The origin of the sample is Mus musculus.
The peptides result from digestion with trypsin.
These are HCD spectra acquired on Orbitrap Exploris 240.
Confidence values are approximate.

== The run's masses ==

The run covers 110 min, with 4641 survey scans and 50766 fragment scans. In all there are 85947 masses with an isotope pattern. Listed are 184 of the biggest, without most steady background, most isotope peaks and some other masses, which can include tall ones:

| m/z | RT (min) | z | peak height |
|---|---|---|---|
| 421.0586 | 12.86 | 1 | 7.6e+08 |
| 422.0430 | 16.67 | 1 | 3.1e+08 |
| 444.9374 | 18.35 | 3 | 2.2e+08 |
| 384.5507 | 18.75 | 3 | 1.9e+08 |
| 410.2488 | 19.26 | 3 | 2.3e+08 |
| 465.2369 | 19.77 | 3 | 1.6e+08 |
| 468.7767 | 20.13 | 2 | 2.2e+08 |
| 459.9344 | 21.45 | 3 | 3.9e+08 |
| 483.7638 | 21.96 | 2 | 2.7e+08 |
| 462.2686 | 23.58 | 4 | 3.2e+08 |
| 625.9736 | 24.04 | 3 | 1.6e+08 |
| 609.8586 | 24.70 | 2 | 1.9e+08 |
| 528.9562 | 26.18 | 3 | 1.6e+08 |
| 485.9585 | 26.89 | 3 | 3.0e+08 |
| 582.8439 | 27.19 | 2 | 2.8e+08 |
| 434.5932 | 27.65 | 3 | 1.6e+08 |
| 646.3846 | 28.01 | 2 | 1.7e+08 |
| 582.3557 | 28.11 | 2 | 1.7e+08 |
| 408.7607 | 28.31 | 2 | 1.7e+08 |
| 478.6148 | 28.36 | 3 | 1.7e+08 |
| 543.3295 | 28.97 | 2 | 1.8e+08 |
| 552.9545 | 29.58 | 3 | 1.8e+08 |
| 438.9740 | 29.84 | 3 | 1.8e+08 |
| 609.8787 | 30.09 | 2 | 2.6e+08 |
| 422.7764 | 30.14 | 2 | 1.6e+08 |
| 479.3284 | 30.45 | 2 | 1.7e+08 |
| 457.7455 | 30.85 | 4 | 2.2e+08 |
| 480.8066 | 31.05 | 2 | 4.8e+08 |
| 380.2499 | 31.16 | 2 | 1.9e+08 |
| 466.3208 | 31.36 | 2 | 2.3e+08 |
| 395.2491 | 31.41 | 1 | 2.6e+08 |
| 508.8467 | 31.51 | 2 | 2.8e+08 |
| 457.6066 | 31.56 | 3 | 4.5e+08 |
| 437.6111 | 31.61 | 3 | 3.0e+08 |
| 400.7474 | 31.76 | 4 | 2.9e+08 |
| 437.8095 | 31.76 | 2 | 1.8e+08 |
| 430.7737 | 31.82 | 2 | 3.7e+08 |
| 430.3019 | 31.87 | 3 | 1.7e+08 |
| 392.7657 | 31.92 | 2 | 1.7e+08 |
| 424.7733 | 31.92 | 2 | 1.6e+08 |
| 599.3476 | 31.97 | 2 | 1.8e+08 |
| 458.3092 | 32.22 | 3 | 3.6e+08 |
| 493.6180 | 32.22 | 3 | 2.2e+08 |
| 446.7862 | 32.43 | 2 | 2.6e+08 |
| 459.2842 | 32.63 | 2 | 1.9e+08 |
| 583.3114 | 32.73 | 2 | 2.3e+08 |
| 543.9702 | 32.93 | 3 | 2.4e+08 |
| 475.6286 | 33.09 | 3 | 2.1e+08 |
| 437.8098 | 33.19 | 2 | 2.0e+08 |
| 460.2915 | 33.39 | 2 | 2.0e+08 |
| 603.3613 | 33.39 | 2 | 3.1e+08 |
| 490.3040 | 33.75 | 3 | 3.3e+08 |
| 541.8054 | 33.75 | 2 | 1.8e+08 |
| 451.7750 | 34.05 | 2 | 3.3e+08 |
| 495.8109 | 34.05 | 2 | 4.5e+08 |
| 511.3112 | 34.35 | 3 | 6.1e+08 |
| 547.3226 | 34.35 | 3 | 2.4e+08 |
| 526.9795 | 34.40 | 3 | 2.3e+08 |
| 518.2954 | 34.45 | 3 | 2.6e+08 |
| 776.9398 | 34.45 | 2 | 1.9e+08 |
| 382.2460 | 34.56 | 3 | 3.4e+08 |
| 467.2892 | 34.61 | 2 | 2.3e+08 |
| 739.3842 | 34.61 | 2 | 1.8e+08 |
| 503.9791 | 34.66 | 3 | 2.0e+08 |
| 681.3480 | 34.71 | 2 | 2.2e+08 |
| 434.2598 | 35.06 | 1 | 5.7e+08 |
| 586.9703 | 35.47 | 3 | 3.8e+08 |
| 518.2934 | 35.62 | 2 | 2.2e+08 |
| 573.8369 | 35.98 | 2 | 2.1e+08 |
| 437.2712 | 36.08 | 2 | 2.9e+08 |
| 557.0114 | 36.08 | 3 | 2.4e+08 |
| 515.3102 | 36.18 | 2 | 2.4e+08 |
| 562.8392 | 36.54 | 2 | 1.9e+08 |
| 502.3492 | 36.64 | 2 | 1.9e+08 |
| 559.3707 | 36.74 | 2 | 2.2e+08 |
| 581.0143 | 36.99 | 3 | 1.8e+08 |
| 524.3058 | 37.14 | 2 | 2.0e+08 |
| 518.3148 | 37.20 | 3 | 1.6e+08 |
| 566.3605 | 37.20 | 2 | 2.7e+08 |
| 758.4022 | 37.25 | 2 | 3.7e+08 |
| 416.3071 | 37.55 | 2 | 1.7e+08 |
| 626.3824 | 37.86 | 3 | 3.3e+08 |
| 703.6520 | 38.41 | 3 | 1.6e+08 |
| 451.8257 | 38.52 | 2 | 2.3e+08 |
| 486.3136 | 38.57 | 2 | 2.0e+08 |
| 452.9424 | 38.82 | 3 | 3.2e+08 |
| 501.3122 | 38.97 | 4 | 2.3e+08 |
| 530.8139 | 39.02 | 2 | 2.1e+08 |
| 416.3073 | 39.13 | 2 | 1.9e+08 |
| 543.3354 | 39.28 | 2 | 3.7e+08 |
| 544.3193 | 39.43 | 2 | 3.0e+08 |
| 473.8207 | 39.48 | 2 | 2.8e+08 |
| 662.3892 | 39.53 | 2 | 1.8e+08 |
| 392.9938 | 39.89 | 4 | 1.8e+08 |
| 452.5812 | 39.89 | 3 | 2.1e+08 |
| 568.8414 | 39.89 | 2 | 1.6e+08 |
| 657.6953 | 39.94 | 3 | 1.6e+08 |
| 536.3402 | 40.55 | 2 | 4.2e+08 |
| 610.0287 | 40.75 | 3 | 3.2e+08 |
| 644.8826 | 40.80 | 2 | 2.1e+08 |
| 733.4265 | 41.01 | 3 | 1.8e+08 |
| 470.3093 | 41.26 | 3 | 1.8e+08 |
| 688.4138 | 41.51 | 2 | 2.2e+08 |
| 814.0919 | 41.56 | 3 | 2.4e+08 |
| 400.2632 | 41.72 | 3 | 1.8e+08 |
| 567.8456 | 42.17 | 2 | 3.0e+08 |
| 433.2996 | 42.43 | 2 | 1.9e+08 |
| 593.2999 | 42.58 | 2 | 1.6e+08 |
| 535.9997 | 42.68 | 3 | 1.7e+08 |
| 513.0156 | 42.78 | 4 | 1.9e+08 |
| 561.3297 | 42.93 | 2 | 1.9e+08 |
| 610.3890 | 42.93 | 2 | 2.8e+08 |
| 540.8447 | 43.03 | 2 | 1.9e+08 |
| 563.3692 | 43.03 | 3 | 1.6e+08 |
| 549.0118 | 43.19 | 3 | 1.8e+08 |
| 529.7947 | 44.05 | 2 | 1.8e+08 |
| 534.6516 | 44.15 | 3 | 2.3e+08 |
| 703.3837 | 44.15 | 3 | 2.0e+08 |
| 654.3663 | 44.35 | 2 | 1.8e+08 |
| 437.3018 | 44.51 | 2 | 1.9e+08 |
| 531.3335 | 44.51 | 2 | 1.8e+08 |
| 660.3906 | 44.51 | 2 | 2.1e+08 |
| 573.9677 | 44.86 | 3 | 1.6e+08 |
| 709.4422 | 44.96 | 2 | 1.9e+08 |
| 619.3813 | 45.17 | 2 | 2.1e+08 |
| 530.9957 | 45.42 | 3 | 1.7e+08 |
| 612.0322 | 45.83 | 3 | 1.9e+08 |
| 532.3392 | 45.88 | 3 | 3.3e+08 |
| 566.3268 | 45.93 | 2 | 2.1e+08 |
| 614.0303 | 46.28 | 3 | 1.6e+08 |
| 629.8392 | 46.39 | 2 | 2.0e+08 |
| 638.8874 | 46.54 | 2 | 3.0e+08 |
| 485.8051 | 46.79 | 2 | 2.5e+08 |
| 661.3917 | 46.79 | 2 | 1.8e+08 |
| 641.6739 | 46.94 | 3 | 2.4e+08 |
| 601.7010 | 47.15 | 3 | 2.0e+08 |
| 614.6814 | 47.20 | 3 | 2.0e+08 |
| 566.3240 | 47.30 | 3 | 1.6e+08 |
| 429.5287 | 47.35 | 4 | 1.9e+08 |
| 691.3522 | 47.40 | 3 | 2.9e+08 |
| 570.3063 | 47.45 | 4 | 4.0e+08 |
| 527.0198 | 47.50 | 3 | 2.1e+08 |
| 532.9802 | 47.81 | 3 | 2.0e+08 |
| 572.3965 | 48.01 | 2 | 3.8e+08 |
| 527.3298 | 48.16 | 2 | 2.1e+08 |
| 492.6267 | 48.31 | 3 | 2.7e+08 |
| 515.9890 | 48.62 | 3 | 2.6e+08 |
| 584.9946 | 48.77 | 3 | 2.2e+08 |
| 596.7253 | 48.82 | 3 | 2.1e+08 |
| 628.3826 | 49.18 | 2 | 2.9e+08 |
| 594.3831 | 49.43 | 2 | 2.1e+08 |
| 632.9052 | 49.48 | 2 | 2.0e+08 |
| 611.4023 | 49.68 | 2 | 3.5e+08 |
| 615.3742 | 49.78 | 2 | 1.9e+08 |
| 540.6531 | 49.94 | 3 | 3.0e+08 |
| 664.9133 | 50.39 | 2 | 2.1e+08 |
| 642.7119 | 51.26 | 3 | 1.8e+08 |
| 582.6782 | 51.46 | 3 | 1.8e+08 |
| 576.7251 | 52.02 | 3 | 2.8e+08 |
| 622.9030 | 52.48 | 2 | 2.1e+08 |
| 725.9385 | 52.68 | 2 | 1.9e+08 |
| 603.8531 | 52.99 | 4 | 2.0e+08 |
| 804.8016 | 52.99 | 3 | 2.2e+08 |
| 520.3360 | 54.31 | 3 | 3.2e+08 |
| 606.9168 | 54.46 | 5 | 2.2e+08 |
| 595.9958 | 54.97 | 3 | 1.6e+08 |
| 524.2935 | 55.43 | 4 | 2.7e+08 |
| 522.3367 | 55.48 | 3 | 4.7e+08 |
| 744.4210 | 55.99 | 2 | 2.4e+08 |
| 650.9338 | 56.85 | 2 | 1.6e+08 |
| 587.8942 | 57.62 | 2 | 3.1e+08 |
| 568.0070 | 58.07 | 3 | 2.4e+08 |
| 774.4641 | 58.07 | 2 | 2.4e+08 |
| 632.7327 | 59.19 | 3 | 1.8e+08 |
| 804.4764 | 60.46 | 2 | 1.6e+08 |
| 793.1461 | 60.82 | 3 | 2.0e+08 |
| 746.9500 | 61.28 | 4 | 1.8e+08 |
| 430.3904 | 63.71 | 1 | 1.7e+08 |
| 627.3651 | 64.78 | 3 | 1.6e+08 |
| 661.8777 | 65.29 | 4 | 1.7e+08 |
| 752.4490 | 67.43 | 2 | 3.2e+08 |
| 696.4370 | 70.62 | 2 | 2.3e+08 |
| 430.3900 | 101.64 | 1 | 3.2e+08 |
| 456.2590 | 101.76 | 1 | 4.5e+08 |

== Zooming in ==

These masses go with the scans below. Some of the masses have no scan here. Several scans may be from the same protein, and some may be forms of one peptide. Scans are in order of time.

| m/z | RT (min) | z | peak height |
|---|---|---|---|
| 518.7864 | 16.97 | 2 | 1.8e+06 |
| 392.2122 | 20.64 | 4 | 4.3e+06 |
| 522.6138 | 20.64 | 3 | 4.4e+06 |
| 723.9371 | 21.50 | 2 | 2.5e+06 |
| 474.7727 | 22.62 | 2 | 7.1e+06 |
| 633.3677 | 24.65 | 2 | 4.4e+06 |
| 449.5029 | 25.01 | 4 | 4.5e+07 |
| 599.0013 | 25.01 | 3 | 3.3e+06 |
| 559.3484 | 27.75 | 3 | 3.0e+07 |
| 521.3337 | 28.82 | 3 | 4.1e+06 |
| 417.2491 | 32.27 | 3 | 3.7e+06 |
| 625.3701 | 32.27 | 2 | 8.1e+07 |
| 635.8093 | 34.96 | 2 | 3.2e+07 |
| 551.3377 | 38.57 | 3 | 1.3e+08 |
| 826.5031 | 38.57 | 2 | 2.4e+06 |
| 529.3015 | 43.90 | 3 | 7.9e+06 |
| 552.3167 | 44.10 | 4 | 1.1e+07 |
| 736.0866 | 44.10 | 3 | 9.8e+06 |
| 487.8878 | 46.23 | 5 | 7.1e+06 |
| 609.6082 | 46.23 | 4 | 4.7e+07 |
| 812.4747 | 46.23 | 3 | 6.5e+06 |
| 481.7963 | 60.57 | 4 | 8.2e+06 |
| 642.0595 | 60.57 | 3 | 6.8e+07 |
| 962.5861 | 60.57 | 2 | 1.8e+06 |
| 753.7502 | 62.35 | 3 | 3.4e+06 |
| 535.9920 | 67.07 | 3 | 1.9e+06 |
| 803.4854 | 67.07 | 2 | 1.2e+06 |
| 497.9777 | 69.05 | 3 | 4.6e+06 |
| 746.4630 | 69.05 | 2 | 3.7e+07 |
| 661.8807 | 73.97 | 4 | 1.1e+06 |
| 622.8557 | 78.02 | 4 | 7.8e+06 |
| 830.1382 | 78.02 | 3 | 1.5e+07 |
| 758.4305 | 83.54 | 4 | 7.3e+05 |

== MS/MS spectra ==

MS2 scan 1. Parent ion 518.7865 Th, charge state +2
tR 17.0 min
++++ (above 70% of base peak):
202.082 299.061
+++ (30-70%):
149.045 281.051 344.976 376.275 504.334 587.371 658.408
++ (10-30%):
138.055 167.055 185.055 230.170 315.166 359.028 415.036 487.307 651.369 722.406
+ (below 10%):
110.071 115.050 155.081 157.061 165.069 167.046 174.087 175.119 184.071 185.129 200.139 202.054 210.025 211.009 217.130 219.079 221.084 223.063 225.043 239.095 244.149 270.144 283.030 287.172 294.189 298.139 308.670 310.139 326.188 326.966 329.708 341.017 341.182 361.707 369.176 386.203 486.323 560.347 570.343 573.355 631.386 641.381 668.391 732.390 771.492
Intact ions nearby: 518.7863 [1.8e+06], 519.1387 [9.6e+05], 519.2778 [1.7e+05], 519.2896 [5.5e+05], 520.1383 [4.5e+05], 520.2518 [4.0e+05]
Candidate peptides:
- SNIAM(+15.99)QK(+229.16) 0.99
Labelled peaks: 174.087 (a2), 184.071 (b2-H2O), 185.055 (b2-NH3), 202.082 (b2), 230.170 (cleaved tag), 287.172 (a3), 298.139 (b3-NH3), 315.166 (b3), 329.708 (y4-CH4SO++), 361.707 (y4++), 369.176 (b4-NH3), 376.275 (y1), 386.203 (b4), 486.323 (y2-H2O), 487.307 (y2-NH3), 504.334 (y2), 587.371 (y3-CH4SO), 651.369 (y3), 658.408 (y4-CH4SO), 722.406 (y4), 771.492 (y5-CH4SO)

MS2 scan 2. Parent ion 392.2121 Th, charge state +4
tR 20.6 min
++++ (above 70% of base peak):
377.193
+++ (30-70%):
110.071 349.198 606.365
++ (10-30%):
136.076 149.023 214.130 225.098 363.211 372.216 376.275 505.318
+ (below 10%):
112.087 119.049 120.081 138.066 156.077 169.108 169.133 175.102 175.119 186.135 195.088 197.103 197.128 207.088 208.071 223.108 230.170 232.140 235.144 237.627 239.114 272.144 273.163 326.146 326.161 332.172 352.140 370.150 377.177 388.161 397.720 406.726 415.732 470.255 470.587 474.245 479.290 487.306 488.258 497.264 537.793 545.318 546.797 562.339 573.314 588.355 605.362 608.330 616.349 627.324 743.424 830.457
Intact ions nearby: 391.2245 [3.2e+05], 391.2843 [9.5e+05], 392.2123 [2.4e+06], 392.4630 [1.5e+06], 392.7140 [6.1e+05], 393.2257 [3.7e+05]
Candidate peptides:
- RGYPVYSHTEK(+229.16) 0.99
Labelled peaks: 110.071 (imm. H), 112.087 (imm. R-NH3), 136.076 (imm. Y), 169.133 (internal-PV-CO), 186.135 (a2), 197.103 (b2-NH3), 197.128 (internal-PV), 207.088 (internal-SH-H2O), 214.130 (b2), 225.098 (internal-SH), 230.170 (cleaved tag), 237.627 (b4++), 239.114 (internal-HT), 326.146 (internal-SHT), 349.198 (a3), 363.211 (y4-H2O++), 370.150 (internal-YSH-H2O), 372.216 (y4++), 376.275 (y1), 377.193 (b3), 388.161 (internal-YSH), 406.726 (y5-H2O++), 415.732 (y5++), 474.245 (b4), 487.306 (y2-H2O), 488.258 (y6-H2O++), 497.264 (y6++), 505.318 (y2), 537.793 (y7-H2O++), 545.318 (a5), 546.797 (y7++), 573.314 (b5), 588.355 (y3-H2O), 606.365 (y3), 743.424 (y4), 830.457 (y5)

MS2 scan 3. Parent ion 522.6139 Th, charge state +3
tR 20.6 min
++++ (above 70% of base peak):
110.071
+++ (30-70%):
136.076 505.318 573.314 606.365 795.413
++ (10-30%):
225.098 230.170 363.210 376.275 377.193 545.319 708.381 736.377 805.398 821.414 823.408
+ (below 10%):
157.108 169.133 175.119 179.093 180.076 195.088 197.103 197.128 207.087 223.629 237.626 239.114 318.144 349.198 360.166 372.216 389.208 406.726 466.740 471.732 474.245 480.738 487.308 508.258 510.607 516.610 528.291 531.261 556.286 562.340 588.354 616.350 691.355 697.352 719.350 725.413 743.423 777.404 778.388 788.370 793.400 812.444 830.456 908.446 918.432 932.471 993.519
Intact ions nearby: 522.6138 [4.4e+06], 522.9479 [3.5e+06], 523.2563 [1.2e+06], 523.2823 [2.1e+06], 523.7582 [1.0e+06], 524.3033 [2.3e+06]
Same neutral mass as scan 2, at another charge and at about the same time. Recurring here: that scan's b4++, b5, y1, y2, y3, y4, y4++ and y5.
Candidate peptides:
- RGYPVYSHTEK(+229.16) 0.99
Labelled peaks: 110.071 (imm. H), 136.076 (imm. Y), 169.133 (internal-PV-CO), 197.103 (b2-NH3), 197.128 (internal-PV), 207.087 (internal-SH-H2O), 225.098 (internal-SH), 230.170 (cleaved tag), 237.626 (b4++), 239.114 (internal-HT), 318.144 (internal-GYP), 349.198 (a3), 360.166 (b3-NH3), 363.210 (y4-H2O++), 372.216 (y4++), 376.275 (y1), 377.193 (b3), 406.726 (y5-H2O++), 471.732 (b8-H2O++), 474.245 (b4), 480.738 (b8++), 487.308 (y2-H2O), 505.318 (y2), 516.610 (prec-H2O+++), 531.261 (b9++), 545.319 (a5), 556.286 (b5-NH3), 573.314 (b5), 588.354 (y3-H2O), 606.365 (y3), 708.381 (a6), 719.350 (b6-NH3), 725.413 (y4-H2O), 736.377 (b6), 743.423 (y4), 795.413 (a7), 805.398 (b7-H2O), 812.444 (y5-H2O), 823.408 (b7), 830.456 (y5), 993.519 (y6)

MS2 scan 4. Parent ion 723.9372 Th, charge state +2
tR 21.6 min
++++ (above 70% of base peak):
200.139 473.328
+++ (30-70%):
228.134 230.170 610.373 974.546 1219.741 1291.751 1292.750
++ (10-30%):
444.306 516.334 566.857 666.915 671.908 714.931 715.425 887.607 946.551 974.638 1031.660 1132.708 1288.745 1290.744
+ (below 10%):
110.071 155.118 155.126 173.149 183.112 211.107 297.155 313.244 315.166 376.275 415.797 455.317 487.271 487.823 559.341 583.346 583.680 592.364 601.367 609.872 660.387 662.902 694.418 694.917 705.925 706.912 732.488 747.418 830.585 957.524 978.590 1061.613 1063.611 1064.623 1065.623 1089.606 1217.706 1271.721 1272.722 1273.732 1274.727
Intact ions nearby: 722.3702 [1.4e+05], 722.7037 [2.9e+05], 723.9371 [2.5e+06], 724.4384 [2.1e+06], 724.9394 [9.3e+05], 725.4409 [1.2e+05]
Candidate peptides:
- NLSTGSGK(+229.16)PK(+229.16) 0.99
Labelled peaks: 200.139 (a2), 211.107 (b2-NH3), 228.134 (b2), 230.170 (cleaved tag), 297.155 (b3-H2O), 315.166 (b3), 376.275 (y1), 455.317 (y2-H2O), 473.328 (y2), 487.823 (y5++), 516.334 (y6++), 559.341 (internal-GSGK(+229.16)), 566.857 (y7++), 601.367 (y8-H2O++), 610.373 (y8++), 666.915 (y9++), 714.931 (prec-H2O++), 715.425 (prec-NH3++), 830.585 (y3), 887.607 (y4), 946.551 (a8), 957.524 (b8-NH3), 974.546 (b8), 974.638 (y5), 1031.660 (y6), 1132.708 (y7), 1219.741 (y8)

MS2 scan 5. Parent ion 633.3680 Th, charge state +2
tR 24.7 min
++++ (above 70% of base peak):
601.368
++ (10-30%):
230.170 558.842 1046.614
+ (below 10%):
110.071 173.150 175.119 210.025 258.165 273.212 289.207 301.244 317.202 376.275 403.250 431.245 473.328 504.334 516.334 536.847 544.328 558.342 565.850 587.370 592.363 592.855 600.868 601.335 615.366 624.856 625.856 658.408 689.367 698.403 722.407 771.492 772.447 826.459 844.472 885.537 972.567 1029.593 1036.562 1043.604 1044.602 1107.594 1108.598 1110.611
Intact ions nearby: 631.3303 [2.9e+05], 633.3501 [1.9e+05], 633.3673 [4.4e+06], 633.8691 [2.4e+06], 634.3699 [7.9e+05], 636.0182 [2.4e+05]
Compared with scan 1, the neutral mass is about 229.16 Da heavier. The peaks in common include scan 1's y1, y2 and y4. Shifted by that mass: scan 1's b2 to 431.245, b3 to 544.328, b4 to 615.366.
Candidate peptides:
- (+229.16)-SNIAM(+15.99)QK(+229.16) 0.99
Labelled peaks: 230.170 (cleaved tag), 289.207 (a1), 317.202 (b1), 376.275 (y1), 403.250 (a2), 431.245 (b2), 504.334 (y2), 516.334 (a3), 544.328 (b3), 587.370 (a4), 601.368 (prec-CH4SO++), 615.366 (b4), 624.856 (prec-NH3++), 658.408 (y4-CH4SO), 698.403 (b5-CH4SO), 722.407 (y4), 771.492 (y5-CH4SO), 826.459 (b6-CH4SO), 885.537 (y6-CH4SO)

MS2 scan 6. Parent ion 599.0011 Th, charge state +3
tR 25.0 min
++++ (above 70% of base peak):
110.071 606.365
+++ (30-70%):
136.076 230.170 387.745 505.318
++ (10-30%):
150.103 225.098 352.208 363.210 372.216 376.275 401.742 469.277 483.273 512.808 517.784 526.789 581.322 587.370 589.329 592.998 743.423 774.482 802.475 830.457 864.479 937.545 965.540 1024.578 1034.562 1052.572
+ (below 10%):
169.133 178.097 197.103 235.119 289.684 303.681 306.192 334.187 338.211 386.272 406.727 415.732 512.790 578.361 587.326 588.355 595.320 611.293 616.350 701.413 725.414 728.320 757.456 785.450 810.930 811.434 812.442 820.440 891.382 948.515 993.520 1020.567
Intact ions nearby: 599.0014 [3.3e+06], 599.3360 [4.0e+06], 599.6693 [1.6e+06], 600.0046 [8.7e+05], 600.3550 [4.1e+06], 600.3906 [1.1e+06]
Against scan 3, this peptide measures about 229.16 Da heavier. Recurring here: scan 3's y1, y2, y4, y4++, y5 and y6. Moved by the same mass, divided by the ion's charge: that scan's b4++ to 352.208, b5 to 802.475, b6 to 965.540, b7 to 1052.572, b8++ to 595.320.
Candidate peptides:
- (+229.16)-RGYPVYSHTEK(+229.16) 0.99
Labelled peaks: 110.071 (imm. H), 136.076 (imm. Y), 197.103 (internal-SH-CO), 225.098 (internal-SH), 230.170 (cleaved tag), 303.681 (b3++), 352.208 (b4++), 363.210 (y4-H2O++), 372.216 (y4++), 376.275 (y1), 386.272 (b1), 401.742 (b5++), 406.727 (y5-H2O++), 415.732 (y5++), 483.273 (b6++), 505.318 (y2), 517.784 (b7-H2O++), 526.789 (b7++), 578.361 (a3), 588.355 (y3-H2O), 589.329 (b3-NH3), 592.998 (prec-H2O+++), 595.320 (b8++), 725.414 (y4-H2O), 743.423 (y4), 774.482 (a5), 785.450 (b5-NH3), 802.475 (b5), 812.442 (y5-H2O), 830.457 (y5), 937.545 (a6), 948.515 (b6-NH3), 965.540 (b6), 993.520 (y6), 1024.578 (a7), 1034.562 (b7-H2O), 1052.572 (b7)

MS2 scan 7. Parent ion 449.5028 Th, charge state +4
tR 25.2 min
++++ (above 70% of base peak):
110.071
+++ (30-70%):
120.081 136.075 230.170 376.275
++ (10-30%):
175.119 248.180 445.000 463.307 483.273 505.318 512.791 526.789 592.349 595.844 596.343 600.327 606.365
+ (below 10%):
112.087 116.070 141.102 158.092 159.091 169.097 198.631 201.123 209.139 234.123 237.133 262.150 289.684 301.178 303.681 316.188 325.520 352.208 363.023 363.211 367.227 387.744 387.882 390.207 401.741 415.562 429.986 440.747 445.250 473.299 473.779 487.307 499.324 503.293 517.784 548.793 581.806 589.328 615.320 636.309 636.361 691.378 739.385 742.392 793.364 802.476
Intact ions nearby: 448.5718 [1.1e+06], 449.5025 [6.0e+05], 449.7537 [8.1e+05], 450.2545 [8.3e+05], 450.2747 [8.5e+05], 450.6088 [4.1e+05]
The same neutral mass as scan 6, in a different charge state and at about the same time. The peaks in common include scan 6's b3++, b4++, b5, b5++, b6++, b7++, y1 and y2.
Candidate peptides:
- (+229.16)-RGYPVYSHTEK(+229.16) 0.99
Labelled peaks: 110.071 (imm. H), 112.087 (imm. R-NH3), 136.075 (imm. Y), 230.170 (cleaved tag), 303.681 (b3++), 352.208 (b4++), 363.211 (y4-H2O++), 376.275 (y1), 401.741 (b5++), 445.000 (prec-H2O++++), 445.250 (prec-NH3++++), 483.273 (b6++), 487.307 (y2-H2O), 505.318 (y2), 517.784 (b7-H2O++), 526.789 (b7++), 589.328 (b3-NH3), 802.476 (b5)

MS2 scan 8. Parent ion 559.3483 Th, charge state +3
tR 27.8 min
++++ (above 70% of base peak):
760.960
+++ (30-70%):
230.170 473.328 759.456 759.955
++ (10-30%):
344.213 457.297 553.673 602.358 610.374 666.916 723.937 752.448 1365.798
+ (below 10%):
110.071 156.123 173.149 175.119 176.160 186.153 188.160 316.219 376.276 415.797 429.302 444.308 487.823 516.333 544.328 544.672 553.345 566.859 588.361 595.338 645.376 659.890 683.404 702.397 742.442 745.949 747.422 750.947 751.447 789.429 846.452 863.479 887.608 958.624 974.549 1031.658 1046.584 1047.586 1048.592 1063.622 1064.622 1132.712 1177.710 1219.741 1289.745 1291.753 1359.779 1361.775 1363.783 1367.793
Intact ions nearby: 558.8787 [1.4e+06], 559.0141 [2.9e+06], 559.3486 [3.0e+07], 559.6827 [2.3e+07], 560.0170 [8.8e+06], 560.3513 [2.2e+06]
Compared with scan 4, the neutral mass is about 229.16 Da heavier. The peaks in common include scan 4's y5++, y6, y6++, y7, y7++, y8, y8++ and y9++. Shifted by that mass: scan 4's b2 to 457.297, b3 to 544.328.
Candidate peptides:
- (+229.16)-NLSTGSGK(+229.16)PK(+229.16) 0.99
Labelled peaks: 230.170 (cleaved tag), 316.219 (a1), 344.213 (b1), 376.276 (y1), 415.797 (y3++), 429.302 (a2), 444.308 (y4++), 457.297 (b2), 473.328 (y2), 487.823 (y5++), 516.333 (y6++), 544.328 (b3), 553.345 (prec-H2O+++), 553.673 (prec-NH3+++), 566.859 (y7++), 602.358 (b8++), 610.374 (y8++), 645.376 (b4), 666.916 (y9++), 702.397 (b5), 789.429 (b6), 846.452 (b7), 887.608 (y4), 1031.658 (y6), 1132.712 (y7), 1219.741 (y8)

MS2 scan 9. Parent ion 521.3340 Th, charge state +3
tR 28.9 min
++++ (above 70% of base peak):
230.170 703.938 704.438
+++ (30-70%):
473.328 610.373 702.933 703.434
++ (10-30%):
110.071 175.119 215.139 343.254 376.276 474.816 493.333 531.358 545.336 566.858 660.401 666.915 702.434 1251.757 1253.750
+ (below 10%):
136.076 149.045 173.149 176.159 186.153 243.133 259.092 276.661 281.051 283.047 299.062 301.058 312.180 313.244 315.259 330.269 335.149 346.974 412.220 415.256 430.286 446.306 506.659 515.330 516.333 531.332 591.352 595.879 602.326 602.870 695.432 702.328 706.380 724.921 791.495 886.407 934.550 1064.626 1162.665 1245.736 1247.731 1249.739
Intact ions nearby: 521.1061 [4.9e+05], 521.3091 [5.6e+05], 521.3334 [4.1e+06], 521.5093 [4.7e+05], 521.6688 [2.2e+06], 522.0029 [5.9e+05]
Relative to scan 8, the neutral mass is about 114.04 Da lighter. Recurring here: that scan's y1, y2, y6++, y7++ and y8++. Shifted by that mass, divided by the ion's charge: that scan's b2 to 343.254 (b1 here), b3 to 430.286 (b2 here), b4 to 531.332 (b3 here), b8++ to 545.336 (b7++ here).
Candidate peptides:
- (+229.16)-LSTGSGK(+229.16)PK(+229.16) 0.98
Labelled peaks: 230.170 (cleaved tag), 315.259 (a1), 343.254 (b1), 376.276 (y1), 430.286 (b2), 473.328 (y2), 515.330 (prec-H2O+++), 516.333 (y6++), 531.332 (b3), 545.336 (b7++), 566.858 (y7++), 610.373 (y8++)

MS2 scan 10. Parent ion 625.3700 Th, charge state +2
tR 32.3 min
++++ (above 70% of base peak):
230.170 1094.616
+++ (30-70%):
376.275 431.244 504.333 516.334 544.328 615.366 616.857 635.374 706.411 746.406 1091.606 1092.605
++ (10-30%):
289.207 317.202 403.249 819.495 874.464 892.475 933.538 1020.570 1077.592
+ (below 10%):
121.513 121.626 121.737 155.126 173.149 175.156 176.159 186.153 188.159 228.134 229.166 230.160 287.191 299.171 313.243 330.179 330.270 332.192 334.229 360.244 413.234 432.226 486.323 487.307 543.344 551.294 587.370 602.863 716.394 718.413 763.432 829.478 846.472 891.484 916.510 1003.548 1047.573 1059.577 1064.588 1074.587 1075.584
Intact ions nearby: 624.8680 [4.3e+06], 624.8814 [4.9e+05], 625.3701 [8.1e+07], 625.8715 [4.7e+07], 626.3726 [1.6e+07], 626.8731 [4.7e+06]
Against scan 5, this peptide measures about 16.00 Da lighter. Shared peaks include scan 5's b1, b2, b3, b4, y1 and y2. Shifted by that mass: that scan's y4 to 706.411.
Candidate peptides:
- (+229.16)-SNIAMQK(+229.16) 0.99
Labelled peaks: 228.134 (internal-NI), 230.170 (cleaved tag), 289.207 (a1), 299.171 (internal-NIA), 317.202 (b1), 376.275 (y1), 403.249 (a2), 413.234 (b2-H2O), 431.244 (b2), 486.323 (y2-H2O), 487.307 (y2-NH3), 504.333 (y2), 516.334 (a3), 544.328 (b3), 587.370 (a4), 615.366 (b4), 616.857 (prec-NH3++), 635.374 (y3), 706.411 (y4), 718.413 (a5), 746.406 (b5), 819.495 (y5), 846.472 (a6), 874.464 (b6), 916.510 (y6-NH3), 933.538 (y6)

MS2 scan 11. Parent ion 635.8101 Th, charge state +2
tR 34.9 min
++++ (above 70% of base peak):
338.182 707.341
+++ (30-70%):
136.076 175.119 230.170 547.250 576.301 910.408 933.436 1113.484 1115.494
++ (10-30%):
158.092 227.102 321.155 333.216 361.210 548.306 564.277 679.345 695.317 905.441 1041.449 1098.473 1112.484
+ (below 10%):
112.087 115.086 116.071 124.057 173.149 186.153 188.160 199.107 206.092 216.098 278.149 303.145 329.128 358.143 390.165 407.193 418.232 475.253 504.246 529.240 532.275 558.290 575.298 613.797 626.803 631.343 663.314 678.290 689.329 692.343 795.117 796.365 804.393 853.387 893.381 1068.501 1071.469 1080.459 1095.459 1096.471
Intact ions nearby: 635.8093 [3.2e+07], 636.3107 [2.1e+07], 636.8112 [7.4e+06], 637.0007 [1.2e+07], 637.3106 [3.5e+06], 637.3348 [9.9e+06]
Candidate peptides:
- (+229.16)-MGGTMPEYR 0.99
Labelled peaks: 112.087 (imm. R-NH3), 136.076 (imm. Y), 158.092 (y1-NH3), 175.119 (y1), 199.107 (internal-PE-CO), 216.098 (internal-GGT), 227.102 (internal-PE), 230.170 (cleaved tag), 321.155 (y2-NH3), 333.216 (a1), 338.182 (y2), 358.143 (internal-MPE), 361.210 (b1), 390.165 (internal-PEY), 418.232 (b2), 475.253 (b3), 547.250 (y4-NH3), 548.306 (a4), 558.290 (b4-H2O), 564.277 (y4), 576.301 (b4), 626.803 (prec-H2O++), 678.290 (y5-NH3), 679.345 (a5), 689.329 (b5-H2O), 695.317 (y5), 707.341 (b5), 796.365 (y6), 804.393 (b6), 853.387 (y7), 893.381 (y8-NH3), 905.441 (a7), 910.408 (y8), 933.436 (b7)

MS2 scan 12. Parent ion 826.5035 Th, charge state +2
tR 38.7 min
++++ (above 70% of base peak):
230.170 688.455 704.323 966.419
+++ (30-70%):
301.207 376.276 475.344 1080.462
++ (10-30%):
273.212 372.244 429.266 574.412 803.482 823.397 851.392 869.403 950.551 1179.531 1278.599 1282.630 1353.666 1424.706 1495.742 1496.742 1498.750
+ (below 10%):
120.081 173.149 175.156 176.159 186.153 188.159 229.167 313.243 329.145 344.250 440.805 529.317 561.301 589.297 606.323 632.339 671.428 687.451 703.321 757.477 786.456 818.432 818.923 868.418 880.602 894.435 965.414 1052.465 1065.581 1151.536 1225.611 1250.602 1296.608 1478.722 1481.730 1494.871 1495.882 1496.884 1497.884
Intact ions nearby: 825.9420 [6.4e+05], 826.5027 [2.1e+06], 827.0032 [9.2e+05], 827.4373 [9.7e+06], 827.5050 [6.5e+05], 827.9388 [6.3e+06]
Candidate peptides:
- (+229.16)-AIDQDK(+229.16)FK(+229.16) 0.90
Labelled peaks: 120.081 (imm. F), 230.170 (cleaved tag), 273.212 (a1), 301.207 (b1), 376.276 (y1), 529.317 (b3), 880.602 (y3)

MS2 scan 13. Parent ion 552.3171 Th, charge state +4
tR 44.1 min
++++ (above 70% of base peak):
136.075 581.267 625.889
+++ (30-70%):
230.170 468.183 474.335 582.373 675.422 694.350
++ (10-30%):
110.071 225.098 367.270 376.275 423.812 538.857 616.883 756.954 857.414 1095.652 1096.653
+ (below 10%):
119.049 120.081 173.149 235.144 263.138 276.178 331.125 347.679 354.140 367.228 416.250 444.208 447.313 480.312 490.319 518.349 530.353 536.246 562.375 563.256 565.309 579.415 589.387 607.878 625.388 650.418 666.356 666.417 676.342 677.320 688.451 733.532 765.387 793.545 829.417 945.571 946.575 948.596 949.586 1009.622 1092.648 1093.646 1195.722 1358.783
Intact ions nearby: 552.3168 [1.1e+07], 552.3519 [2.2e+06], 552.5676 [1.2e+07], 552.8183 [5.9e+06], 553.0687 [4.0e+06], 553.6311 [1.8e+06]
Candidate peptides:
- HSENILYVSSETIK(+229.16)K(+229.16) 0.99
Labelled peaks: 110.071 (imm. H), 136.075 (imm. Y), 225.098 (b2), 230.170 (cleaved tag), 235.144 (internal-YV-CO), 263.138 (internal-YV), 331.125 (internal-SEN), 347.679 (b6++), 354.140 (b3), 367.270 (y2++), 376.275 (y1), 423.812 (y3++), 444.208 (internal-SENI), 468.183 (b4), 474.335 (y4++), 538.857 (y5++), 563.256 (b5-H2O), 581.267 (b5), 582.373 (y6++), 616.883 (y7-H2O++), 625.889 (y7++), 666.356 (a6), 666.417 (y8-H2O++), 675.422 (y8++), 676.342 (b6-H2O), 677.320 (b6-NH3), 694.350 (b6), 733.532 (y2), 756.954 (y9++), 829.417 (a7), 857.414 (b7)

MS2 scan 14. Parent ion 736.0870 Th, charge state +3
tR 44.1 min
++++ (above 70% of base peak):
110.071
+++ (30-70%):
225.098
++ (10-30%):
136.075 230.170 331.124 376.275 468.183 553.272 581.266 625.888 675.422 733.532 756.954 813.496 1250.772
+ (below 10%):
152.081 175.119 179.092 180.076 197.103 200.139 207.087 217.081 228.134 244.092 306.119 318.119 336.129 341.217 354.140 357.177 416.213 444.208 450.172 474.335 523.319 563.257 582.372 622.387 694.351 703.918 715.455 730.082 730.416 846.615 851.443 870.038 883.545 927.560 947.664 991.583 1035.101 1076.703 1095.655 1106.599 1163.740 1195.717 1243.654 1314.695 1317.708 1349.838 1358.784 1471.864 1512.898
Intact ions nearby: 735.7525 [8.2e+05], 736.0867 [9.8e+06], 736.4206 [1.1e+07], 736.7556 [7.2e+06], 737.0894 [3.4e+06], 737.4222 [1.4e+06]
The same neutral mass as scan 13, at another charge and at about the same time. The peaks in common include that scan's b6, y1, y2, y4++, y6++, y7++, y8++ and y9++.
Candidate peptides:
- HSENILYVSSETIK(+229.16)K(+229.16) 0.99
Labelled peaks: 110.071 (imm. H), 136.075 (imm. Y), 197.103 (a2), 200.139 (internal-NI-CO), 207.087 (b2-H2O), 217.081 (internal-SE), 225.098 (b2), 228.134 (internal-NI), 230.170 (cleaved tag), 244.092 (internal-EN), 331.124 (internal-SEN), 336.129 (b3-H2O), 341.217 (internal-NIL), 354.140 (b3), 357.177 (internal-ENI), 376.275 (y1), 444.208 (internal-SENI), 450.172 (b4-H2O), 468.183 (b4), 474.335 (y4++), 553.272 (a5), 563.257 (b5-H2O), 581.266 (b5), 582.372 (y6++), 625.888 (y7++), 675.422 (y8++), 694.351 (b6), 730.082 (prec-H2O+++), 730.416 (prec-NH3+++), 733.532 (y2), 756.954 (y9++), 813.496 (y10++), 846.615 (y3), 870.038 (y11++), 947.664 (y4), 991.583 (y13++), 1035.101 (y14++), 1076.703 (y5), 1163.740 (y6), 1250.772 (y7), 1349.838 (y8), 1512.898 (y9)

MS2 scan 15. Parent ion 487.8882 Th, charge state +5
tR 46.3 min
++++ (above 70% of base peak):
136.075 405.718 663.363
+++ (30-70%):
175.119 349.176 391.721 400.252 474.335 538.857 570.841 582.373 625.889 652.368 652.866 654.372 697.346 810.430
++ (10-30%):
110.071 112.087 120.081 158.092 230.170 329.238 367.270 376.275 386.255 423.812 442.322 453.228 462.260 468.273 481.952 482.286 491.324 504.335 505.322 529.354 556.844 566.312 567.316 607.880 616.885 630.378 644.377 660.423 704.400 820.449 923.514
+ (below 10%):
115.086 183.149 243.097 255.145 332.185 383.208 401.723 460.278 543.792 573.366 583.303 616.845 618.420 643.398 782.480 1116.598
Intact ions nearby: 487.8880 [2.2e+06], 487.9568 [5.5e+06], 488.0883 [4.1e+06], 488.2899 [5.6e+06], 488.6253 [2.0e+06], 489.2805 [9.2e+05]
Relative to scan 13, this peptide measures about 229.17 Da heavier. Recurring here: scan 13's y1, y2++, y3++, y4++, y5++, y6++ and y7++. Moved by the same mass, divided by the ion's charge: scan 13's b3 to 583.303, b4 to 697.346, b5 to 810.430, b6 to 923.514, b6++ to 462.260.
Candidate peptides:
- (+229.16)-HSENILYVSSETIK(+229.16)K(+229.16) 0.99
Labelled peaks: 110.071 (imm. H), 136.075 (imm. Y), 230.170 (cleaved tag), 349.176 (b4++), 367.270 (y2++), 376.275 (y1), 405.718 (b5++), 423.812 (y3++), 462.260 (b6++), 474.335 (y4++), 538.857 (y5++), 543.792 (b7++), 573.366 (y6-H2O++), 582.373 (y6++), 583.303 (b3), 616.885 (y7-H2O++), 625.889 (y7++), 697.346 (b4), 810.430 (b5), 923.514 (b6)

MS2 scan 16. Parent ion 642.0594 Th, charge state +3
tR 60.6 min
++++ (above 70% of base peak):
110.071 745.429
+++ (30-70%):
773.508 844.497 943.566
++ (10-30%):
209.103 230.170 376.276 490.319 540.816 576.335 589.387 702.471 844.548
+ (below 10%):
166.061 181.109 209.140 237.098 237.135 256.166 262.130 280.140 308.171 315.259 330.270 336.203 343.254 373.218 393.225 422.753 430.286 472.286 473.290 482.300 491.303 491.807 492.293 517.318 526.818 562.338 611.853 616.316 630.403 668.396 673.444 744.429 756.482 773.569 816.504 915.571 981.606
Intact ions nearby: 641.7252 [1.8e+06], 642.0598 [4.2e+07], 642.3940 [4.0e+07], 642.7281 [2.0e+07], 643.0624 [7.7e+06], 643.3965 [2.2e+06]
Candidate peptides:
- (+229.16)-LSSLDVVHAALVNK(+229.16) 0.99
Labelled peaks: 110.071 (imm. H), 181.109 (internal-HA-CO), 209.103 (internal-HA), 209.140 (internal-VH-CO), 230.170 (cleaved tag), 237.135 (internal-VH), 256.166 (internal-AAL), 280.140 (internal-HAA), 308.171 (internal-VHA), 315.259 (a1), 336.203 (internal-VVH), 343.254 (b1), 376.276 (y1), 393.225 (internal-HAAL), 430.286 (b2), 473.290 (y2-NH3), 490.319 (y2), 491.303 (y7++), 491.807 (y7++ M+1), 517.318 (b3), 540.816 (b8++), 576.335 (b9++), 589.387 (y3), 611.853 (b10++), 630.403 (b4), 668.396 (b11++), 702.471 (y4), 745.429 (b5), 756.482 (y5-NH3), 773.508 (y5), 816.504 (a6), 844.497 (b6), 844.548 (y6), 915.571 (a7), 943.566 (b7), 981.606 (y7)

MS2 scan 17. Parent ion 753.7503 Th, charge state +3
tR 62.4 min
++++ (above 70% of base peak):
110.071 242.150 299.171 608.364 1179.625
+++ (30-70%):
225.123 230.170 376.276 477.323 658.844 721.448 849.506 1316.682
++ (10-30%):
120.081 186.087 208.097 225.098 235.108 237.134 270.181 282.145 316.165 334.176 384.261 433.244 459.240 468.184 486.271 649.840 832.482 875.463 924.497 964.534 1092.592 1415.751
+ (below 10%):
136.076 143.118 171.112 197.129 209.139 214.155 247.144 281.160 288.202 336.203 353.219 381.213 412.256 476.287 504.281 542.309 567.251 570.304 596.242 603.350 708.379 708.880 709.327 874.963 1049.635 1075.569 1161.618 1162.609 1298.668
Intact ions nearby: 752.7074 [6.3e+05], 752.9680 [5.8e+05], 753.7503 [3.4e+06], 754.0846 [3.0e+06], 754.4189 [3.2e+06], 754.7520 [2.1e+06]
Candidate peptides:
- LQGLVSFVVHSQDQIMTK(+229.16) 0.99
Labelled peaks: 110.071 (imm. H), 120.081 (imm. F), 143.118 (internal-GL-CO), 171.112 (internal-GL), 186.087 (internal-QG), 209.139 (internal-VH-CO), 214.155 (a2), 225.098 (internal-HS), 225.123 (b2-NH3), 230.170 (cleaved tag), 235.108 (internal-SF), 237.134 (internal-VH), 242.150 (b2), 247.144 (internal-FV), 270.181 (internal-GLV), 281.160 (b3-H2O), 282.145 (b3-NH3), 299.171 (b3), 316.165 (internal-VSF-H2O), 334.176 (internal-VSF), 336.203 (internal-VVH), 376.276 (y1), 384.261 (a4), 412.256 (b4), 433.244 (internal-VSFV), 468.184 (internal-HSQD), 477.323 (y2), 608.364 (y3), 649.840 (y9-H2O++), 658.844 (y9++), 708.379 (y10++), 708.880 (y10++ M+1), 721.448 (y4), 832.482 (y5-NH3), 849.506 (y5), 874.963 (y13++), 875.463 (y13++ M+1), 924.497 (y14++), 964.534 (y6), 1075.569 (y7-NH3), 1092.592 (y7), 1161.618 (y8-H2O), 1179.625 (y8), 1298.668 (y9-H2O), 1316.682 (y9), 1415.751 (y10)

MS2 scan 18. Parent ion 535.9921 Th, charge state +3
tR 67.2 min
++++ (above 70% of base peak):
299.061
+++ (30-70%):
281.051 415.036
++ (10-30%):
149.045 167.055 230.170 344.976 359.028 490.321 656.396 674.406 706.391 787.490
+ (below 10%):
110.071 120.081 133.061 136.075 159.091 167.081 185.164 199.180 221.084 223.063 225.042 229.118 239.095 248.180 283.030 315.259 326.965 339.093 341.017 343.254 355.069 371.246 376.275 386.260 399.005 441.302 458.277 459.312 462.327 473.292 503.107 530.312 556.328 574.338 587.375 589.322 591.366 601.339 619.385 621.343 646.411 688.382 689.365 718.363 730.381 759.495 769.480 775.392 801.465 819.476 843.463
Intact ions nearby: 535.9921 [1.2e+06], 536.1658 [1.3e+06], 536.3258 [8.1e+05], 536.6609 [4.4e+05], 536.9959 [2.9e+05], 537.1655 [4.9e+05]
Candidate peptides:
- (+229.16)-LFPSLLDTK(+229.16)N 0.99
Labelled peaks: 120.081 (imm. F), 133.061 (y1), 230.170 (cleaved tag), 315.259 (a1), 343.254 (b1), 462.327 (a2), 473.292 (y2-NH3), 490.321 (b2), 530.312 (prec-NH3+++), 574.338 (y3-NH3), 587.375 (b3), 591.366 (y3), 646.411 (a4), 656.396 (b4-H2O), 674.406 (b4), 688.382 (y4-H2O), 689.365 (y4-NH3), 706.391 (y4), 759.495 (a5), 769.480 (b5-H2O), 787.490 (b5), 801.465 (y5-H2O), 819.476 (y5)

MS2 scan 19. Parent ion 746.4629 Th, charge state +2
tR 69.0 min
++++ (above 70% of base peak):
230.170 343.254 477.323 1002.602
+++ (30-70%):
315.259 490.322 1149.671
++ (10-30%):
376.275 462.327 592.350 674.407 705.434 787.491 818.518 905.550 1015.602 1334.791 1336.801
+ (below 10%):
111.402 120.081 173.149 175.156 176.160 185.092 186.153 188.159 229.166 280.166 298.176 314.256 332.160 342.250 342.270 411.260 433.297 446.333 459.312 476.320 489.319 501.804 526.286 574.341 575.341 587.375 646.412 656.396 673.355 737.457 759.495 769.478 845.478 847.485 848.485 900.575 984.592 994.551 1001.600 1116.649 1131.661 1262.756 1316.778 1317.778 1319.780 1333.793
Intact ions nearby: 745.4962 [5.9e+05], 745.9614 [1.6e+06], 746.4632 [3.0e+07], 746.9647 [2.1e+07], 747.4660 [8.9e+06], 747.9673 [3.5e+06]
Against scan 18, the neutral mass is about 114.04 Da lighter. Recurring here: scan 18's b1, b2, b3, b4 and b5. Moved by the same mass: scan 18's y3 to 477.323 (y2 here), y4 to 592.350 (y3 here), y5 to 705.434 (y4 here).
Candidate peptides:
- (+229.16)-LFPSLLDTK(+229.16) 0.99
Labelled peaks: 120.081 (imm. F), 185.092 (internal-PS), 230.170 (cleaved tag), 280.166 (internal-PSL-H2O), 298.176 (internal-PSL), 315.259 (a1), 332.160 (internal-FPS), 343.254 (b1), 376.275 (y1), 411.260 (internal-PSLL), 459.312 (y2-H2O), 462.327 (a2), 477.323 (y2), 490.322 (b2), 501.804 (y7++), 526.286 (internal-PSLLD), 574.341 (y3-H2O), 575.341 (y8++), 587.375 (b3), 592.350 (y3), 646.412 (a4), 656.396 (b4-H2O), 674.407 (b4), 705.434 (y4), 737.457 (prec-H2O++), 759.495 (a5), 769.478 (b5-H2O), 787.491 (b5), 818.518 (y5), 900.575 (b6), 905.550 (y6), 984.592 (y7-H2O), 1002.602 (y7), 1015.602 (b7), 1116.649 (b8), 1131.661 (y8-H2O), 1149.671 (y8)

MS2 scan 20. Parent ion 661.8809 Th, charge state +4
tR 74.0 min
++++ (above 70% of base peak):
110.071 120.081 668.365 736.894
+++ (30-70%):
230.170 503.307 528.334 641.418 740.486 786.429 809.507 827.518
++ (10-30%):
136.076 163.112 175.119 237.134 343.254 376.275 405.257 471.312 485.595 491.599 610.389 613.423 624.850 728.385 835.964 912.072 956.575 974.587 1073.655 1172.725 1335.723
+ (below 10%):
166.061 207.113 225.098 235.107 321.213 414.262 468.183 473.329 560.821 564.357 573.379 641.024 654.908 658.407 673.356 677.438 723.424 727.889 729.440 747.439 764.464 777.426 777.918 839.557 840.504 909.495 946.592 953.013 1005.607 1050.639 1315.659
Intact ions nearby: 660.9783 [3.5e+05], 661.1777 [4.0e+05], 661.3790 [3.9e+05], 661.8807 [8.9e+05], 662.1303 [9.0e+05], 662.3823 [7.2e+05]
Candidate peptides:
- (+229.16)-LQGLVSFVVHSQDQIMTK(+229.16)R 0.99
Labelled peaks: 110.071 (imm. H), 120.081 (imm. F), 175.119 (y1), 207.113 (internal-SF-CO), 225.098 (internal-HS), 230.170 (cleaved tag), 235.107 (internal-SF), 237.134 (internal-VH), 343.254 (b1), 468.183 (internal-HSQD), 471.312 (b2), 491.599 (y10+++), 503.307 (y6++), 528.334 (b3), 560.821 (y7++), 613.423 (a4), 624.850 (y8++), 641.418 (b4), 668.365 (y9++), 727.889 (y10-H2O++), 728.385 (y10-NH3++), 736.894 (y10++), 740.486 (b5), 747.439 (y4-NH3), 764.464 (y4), 777.426 (y11-H2O++), 777.918 (y11-NH3++), 786.429 (y11++), 809.507 (b6-H2O), 827.518 (b6), 835.964 (y12++), 909.495 (y13++), 946.592 (a7), 953.013 (y14++), 956.575 (b7-H2O), 974.587 (b7), 1005.607 (y6), 1073.655 (b8), 1172.725 (b9), 1335.723 (y9)

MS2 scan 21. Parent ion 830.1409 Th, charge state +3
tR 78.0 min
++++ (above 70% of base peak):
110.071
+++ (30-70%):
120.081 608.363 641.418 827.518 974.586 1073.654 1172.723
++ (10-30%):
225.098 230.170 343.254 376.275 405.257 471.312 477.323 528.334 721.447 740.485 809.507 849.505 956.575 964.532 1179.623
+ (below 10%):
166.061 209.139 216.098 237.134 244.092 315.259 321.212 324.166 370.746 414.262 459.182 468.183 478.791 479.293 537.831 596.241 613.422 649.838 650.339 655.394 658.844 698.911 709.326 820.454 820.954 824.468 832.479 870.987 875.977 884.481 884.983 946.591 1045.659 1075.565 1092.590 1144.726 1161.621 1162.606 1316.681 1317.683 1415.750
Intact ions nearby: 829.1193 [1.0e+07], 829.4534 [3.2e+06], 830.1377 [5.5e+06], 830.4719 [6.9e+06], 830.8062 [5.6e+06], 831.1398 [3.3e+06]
Against scan 17, the neutral mass is about 229.17 Da heavier. Shared peaks include scan 17's y4, y5, y6, y7, y8, y9, y9++ and y10. Shifted by that mass: scan 17's b2 to 471.312, b3 to 528.334, b4 to 641.418.
Candidate peptides:
- (+229.16)-LQGLVSFVVHSQDQIMTK(+229.16) 0.99
Labelled peaks: 110.071 (imm. H), 120.081 (imm. F), 209.139 (internal-VH-CO), 216.098 (internal-SQ), 225.098 (internal-HS), 230.170 (cleaved tag), 237.134 (internal-VH), 244.092 (internal-QD), 315.259 (a1), 324.166 (internal-VHS), 343.254 (b1), 376.275 (y1), 459.182 (internal-SQDQ), 468.183 (internal-HSQD), 471.312 (b2), 477.323 (y2), 528.334 (b3), 608.363 (y3), 613.422 (a4), 641.418 (b4), 649.838 (y9-H2O++), 655.394 (b10++), 658.844 (y9++), 698.911 (b11++), 721.447 (y4), 740.485 (b5), 809.507 (b6-H2O), 820.454 (b13++), 820.954 (b13++ M+1), 824.468 (prec-NH3+++), 827.518 (b6), 832.479 (y5-NH3), 849.505 (y5), 875.977 (b14-NH3++), 884.481 (b14++), 946.591 (a7), 956.575 (b7-H2O), 964.532 (y6), 974.586 (b7), 1045.659 (a8), 1073.654 (b8), 1075.565 (y7-NH3), 1092.590 (y7), 1144.726 (a9), 1161.621 (y8-H2O), 1162.606 (y8-NH3), 1172.723 (b9), 1179.623 (y8), 1316.681 (y9), 1317.683 (y9 M+1), 1415.750 (y10)

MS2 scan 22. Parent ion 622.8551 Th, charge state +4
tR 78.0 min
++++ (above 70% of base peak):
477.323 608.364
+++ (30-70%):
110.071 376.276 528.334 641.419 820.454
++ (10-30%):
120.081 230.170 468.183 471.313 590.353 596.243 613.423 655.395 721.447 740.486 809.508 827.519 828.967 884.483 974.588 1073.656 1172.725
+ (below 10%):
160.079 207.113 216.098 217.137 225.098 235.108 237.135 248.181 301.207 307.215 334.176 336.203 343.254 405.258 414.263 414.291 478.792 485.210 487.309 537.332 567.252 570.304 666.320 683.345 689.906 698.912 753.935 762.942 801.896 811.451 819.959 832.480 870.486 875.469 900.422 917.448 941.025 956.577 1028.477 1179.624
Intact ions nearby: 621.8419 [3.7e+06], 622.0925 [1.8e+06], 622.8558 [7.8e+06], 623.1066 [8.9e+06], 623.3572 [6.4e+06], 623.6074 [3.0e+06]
The same neutral mass as scan 21, in a different charge state and at about the same time. The peaks in common include scan 21's b11++, b13++, b14++, y1, y2, y3, y4 and y8.
Candidate peptides:
- (+229.16)-LQGLVSFVVHSQDQIMTK(+229.16) 0.99
Labelled peaks: 110.071 (imm. H), 120.081 (imm. F), 207.113 (internal-SF-CO), 216.098 (internal-SQ), 225.098 (internal-HS), 230.170 (cleaved tag), 235.108 (internal-SF), 237.135 (internal-VH), 334.176 (internal-VSF), 336.203 (internal-VVH), 343.254 (b1), 376.276 (y1), 468.183 (internal-HSQD), 471.313 (b2), 477.323 (y2), 528.334 (b3), 590.353 (y3-H2O), 608.364 (y3), 613.423 (a4), 641.419 (b4), 655.395 (b10++), 689.906 (b11-H2O++), 698.912 (b11++), 721.447 (y4), 740.486 (b5), 753.935 (b12-H2O++), 762.942 (b12++), 809.508 (b6-H2O), 811.451 (b13-H2O++), 820.454 (b13++), 827.519 (b6), 832.480 (y5-NH3), 884.483 (b14++), 941.025 (b15++), 956.577 (b7-H2O), 974.588 (b7), 1073.656 (b8), 1172.725 (b9), 1179.624 (y8)

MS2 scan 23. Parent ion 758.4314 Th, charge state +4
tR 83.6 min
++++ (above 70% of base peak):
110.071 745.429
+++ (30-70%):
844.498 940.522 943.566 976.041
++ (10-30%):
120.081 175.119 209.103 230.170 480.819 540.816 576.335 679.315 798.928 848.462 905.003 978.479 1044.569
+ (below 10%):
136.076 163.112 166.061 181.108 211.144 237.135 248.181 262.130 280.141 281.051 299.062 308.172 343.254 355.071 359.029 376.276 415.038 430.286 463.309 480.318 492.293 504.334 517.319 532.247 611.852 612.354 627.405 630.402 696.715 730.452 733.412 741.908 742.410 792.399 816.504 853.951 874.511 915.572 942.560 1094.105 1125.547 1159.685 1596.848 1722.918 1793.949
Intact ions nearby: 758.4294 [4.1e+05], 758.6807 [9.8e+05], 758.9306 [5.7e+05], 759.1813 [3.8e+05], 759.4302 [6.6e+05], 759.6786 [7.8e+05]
Compared with scan 16, the neutral mass is about 1106.54 Da heavier. The peaks in common include that scan's b3, b4, b5, b6, b7, b8++, b9++ and b10++. Moved by the same mass, divided by the ion's charge: scan 16's y2 to 1596.848 (y11 here), y7++ to 1044.569 (y16++ here).
Candidate peptides:
- (+229.16)-LSSLDVVHAALVNK(+229.16)FWLFGGNER 0.99
Labelled peaks: 110.071 (imm. H), 120.081 (imm. F), 175.119 (y1), 181.108 (internal-HA-CO), 209.103 (internal-HA), 230.170 (cleaved tag), 237.135 (internal-VH), 280.141 (internal-HAA), 308.172 (internal-VHA), 343.254 (b1), 430.286 (b2), 517.319 (b3), 532.247 (y5), 540.816 (b8++), 576.335 (b9++), 611.852 (b10++), 612.354 (b10++ M+1), 630.402 (b4), 679.315 (y6), 696.715 (y16+++), 741.908 (y10++), 742.410 (y10++ M+1), 745.429 (b5), 792.399 (y7), 798.928 (y11++), 816.504 (a6), 844.498 (b6), 848.462 (y12++), 905.003 (y13++), 915.572 (a7), 940.522 (y14++), 943.566 (b7), 976.041 (y15++), 978.479 (y8), 1044.569 (y16++), 1094.105 (y17++), 1125.547 (y9), 1596.848 (y11)

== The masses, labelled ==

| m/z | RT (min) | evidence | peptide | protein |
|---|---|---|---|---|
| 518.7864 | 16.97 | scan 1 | SNIAM(+15.99)QK(+229.16) | Glyat |
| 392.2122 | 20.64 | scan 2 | RGYPVYSHTEK(+229.16) | Glyat |
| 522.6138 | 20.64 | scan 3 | RGYPVYSHTEK(+229.16) | Glyat |
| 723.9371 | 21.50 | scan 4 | NLSTGSGK(+229.16)PK(+229.16) | Glyat |
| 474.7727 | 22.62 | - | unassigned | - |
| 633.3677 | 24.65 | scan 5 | (+229.16)-SNIAM(+15.99)QK(+229.16) | Glyat |
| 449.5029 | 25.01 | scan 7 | (+229.16)-RGYPVYSHTEK(+229.16) | Glyat |
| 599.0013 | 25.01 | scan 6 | (+229.16)-RGYPVYSHTEK(+229.16) | Glyat |
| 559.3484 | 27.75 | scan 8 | (+229.16)-NLSTGSGK(+229.16)PK(+229.16) | Glyat |
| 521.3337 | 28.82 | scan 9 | (+229.16)-LSTGSGK(+229.16)PK(+229.16) | Glyat |
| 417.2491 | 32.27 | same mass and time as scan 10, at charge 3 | (+229.16)-SNIAMQK(+229.16) | Glyat |
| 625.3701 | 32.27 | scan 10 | (+229.16)-SNIAMQK(+229.16) | Glyat |
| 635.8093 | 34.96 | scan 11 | (+229.16)-MGGTMPEYR | Glyat |
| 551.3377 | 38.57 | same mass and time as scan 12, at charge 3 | (+229.16)-AIDQDK(+229.16)FK(+229.16) | Glyat |
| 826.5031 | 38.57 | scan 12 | (+229.16)-AIDQDK(+229.16)FK(+229.16) | Glyat |
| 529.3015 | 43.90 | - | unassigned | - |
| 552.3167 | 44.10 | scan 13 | HSENILYVSSETIK(+229.16)K(+229.16) | Glyat |
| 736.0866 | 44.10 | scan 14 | HSENILYVSSETIK(+229.16)K(+229.16) | Glyat |
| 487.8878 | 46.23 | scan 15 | (+229.16)-HSENILYVSSETIK(+229.16)K(+229.16) | Glyat |
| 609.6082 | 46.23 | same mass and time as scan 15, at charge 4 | (+229.16)-HSENILYVSSETIK(+229.16)K(+229.16) | Glyat |
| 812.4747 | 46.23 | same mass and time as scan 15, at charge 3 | (+229.16)-HSENILYVSSETIK(+229.16)K(+229.16) | Glyat |
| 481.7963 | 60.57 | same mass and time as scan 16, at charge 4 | (+229.16)-LSSLDVVHAALVNK(+229.16) | Glyat |
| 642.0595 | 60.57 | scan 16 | (+229.16)-LSSLDVVHAALVNK(+229.16) | Glyat |
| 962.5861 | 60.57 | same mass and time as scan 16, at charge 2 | (+229.16)-LSSLDVVHAALVNK(+229.16) | Glyat |
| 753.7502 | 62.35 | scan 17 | LQGLVSFVVHSQDQIMTK(+229.16) | Glyat |
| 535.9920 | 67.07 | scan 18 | (+229.16)-LFPSLLDTK(+229.16)N | Glyat |
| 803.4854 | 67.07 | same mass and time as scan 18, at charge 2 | (+229.16)-LFPSLLDTK(+229.16)N | Glyat |
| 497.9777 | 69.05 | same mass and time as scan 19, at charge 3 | (+229.16)-LFPSLLDTK(+229.16) | Glyat |
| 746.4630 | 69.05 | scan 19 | (+229.16)-LFPSLLDTK(+229.16) | Glyat |
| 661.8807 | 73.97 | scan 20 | (+229.16)-LQGLVSFVVHSQDQIMTK(+229.16)R | Glyat |
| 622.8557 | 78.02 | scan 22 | (+229.16)-LQGLVSFVVHSQDQIMTK(+229.16) | Glyat |
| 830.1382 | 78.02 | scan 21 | (+229.16)-LQGLVSFVVHSQDQIMTK(+229.16) | Glyat |
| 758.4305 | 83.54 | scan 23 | (+229.16)-LSSLDVVHAALVNK(+229.16)FWLFGGNER | Glyat |

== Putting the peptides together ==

- Scans 1, 2, 3, 4, 5, 6, 7, 8, 9, 10, 11, 12, 13, 14, 15, 16, 17, 18, 19, 20, 21, 22 and 23: 13 peptides of Glycine N-acyltransferase (Glyat, Q91XE0). These scans cover residues 128-192 and 230-274 of its 296 residues.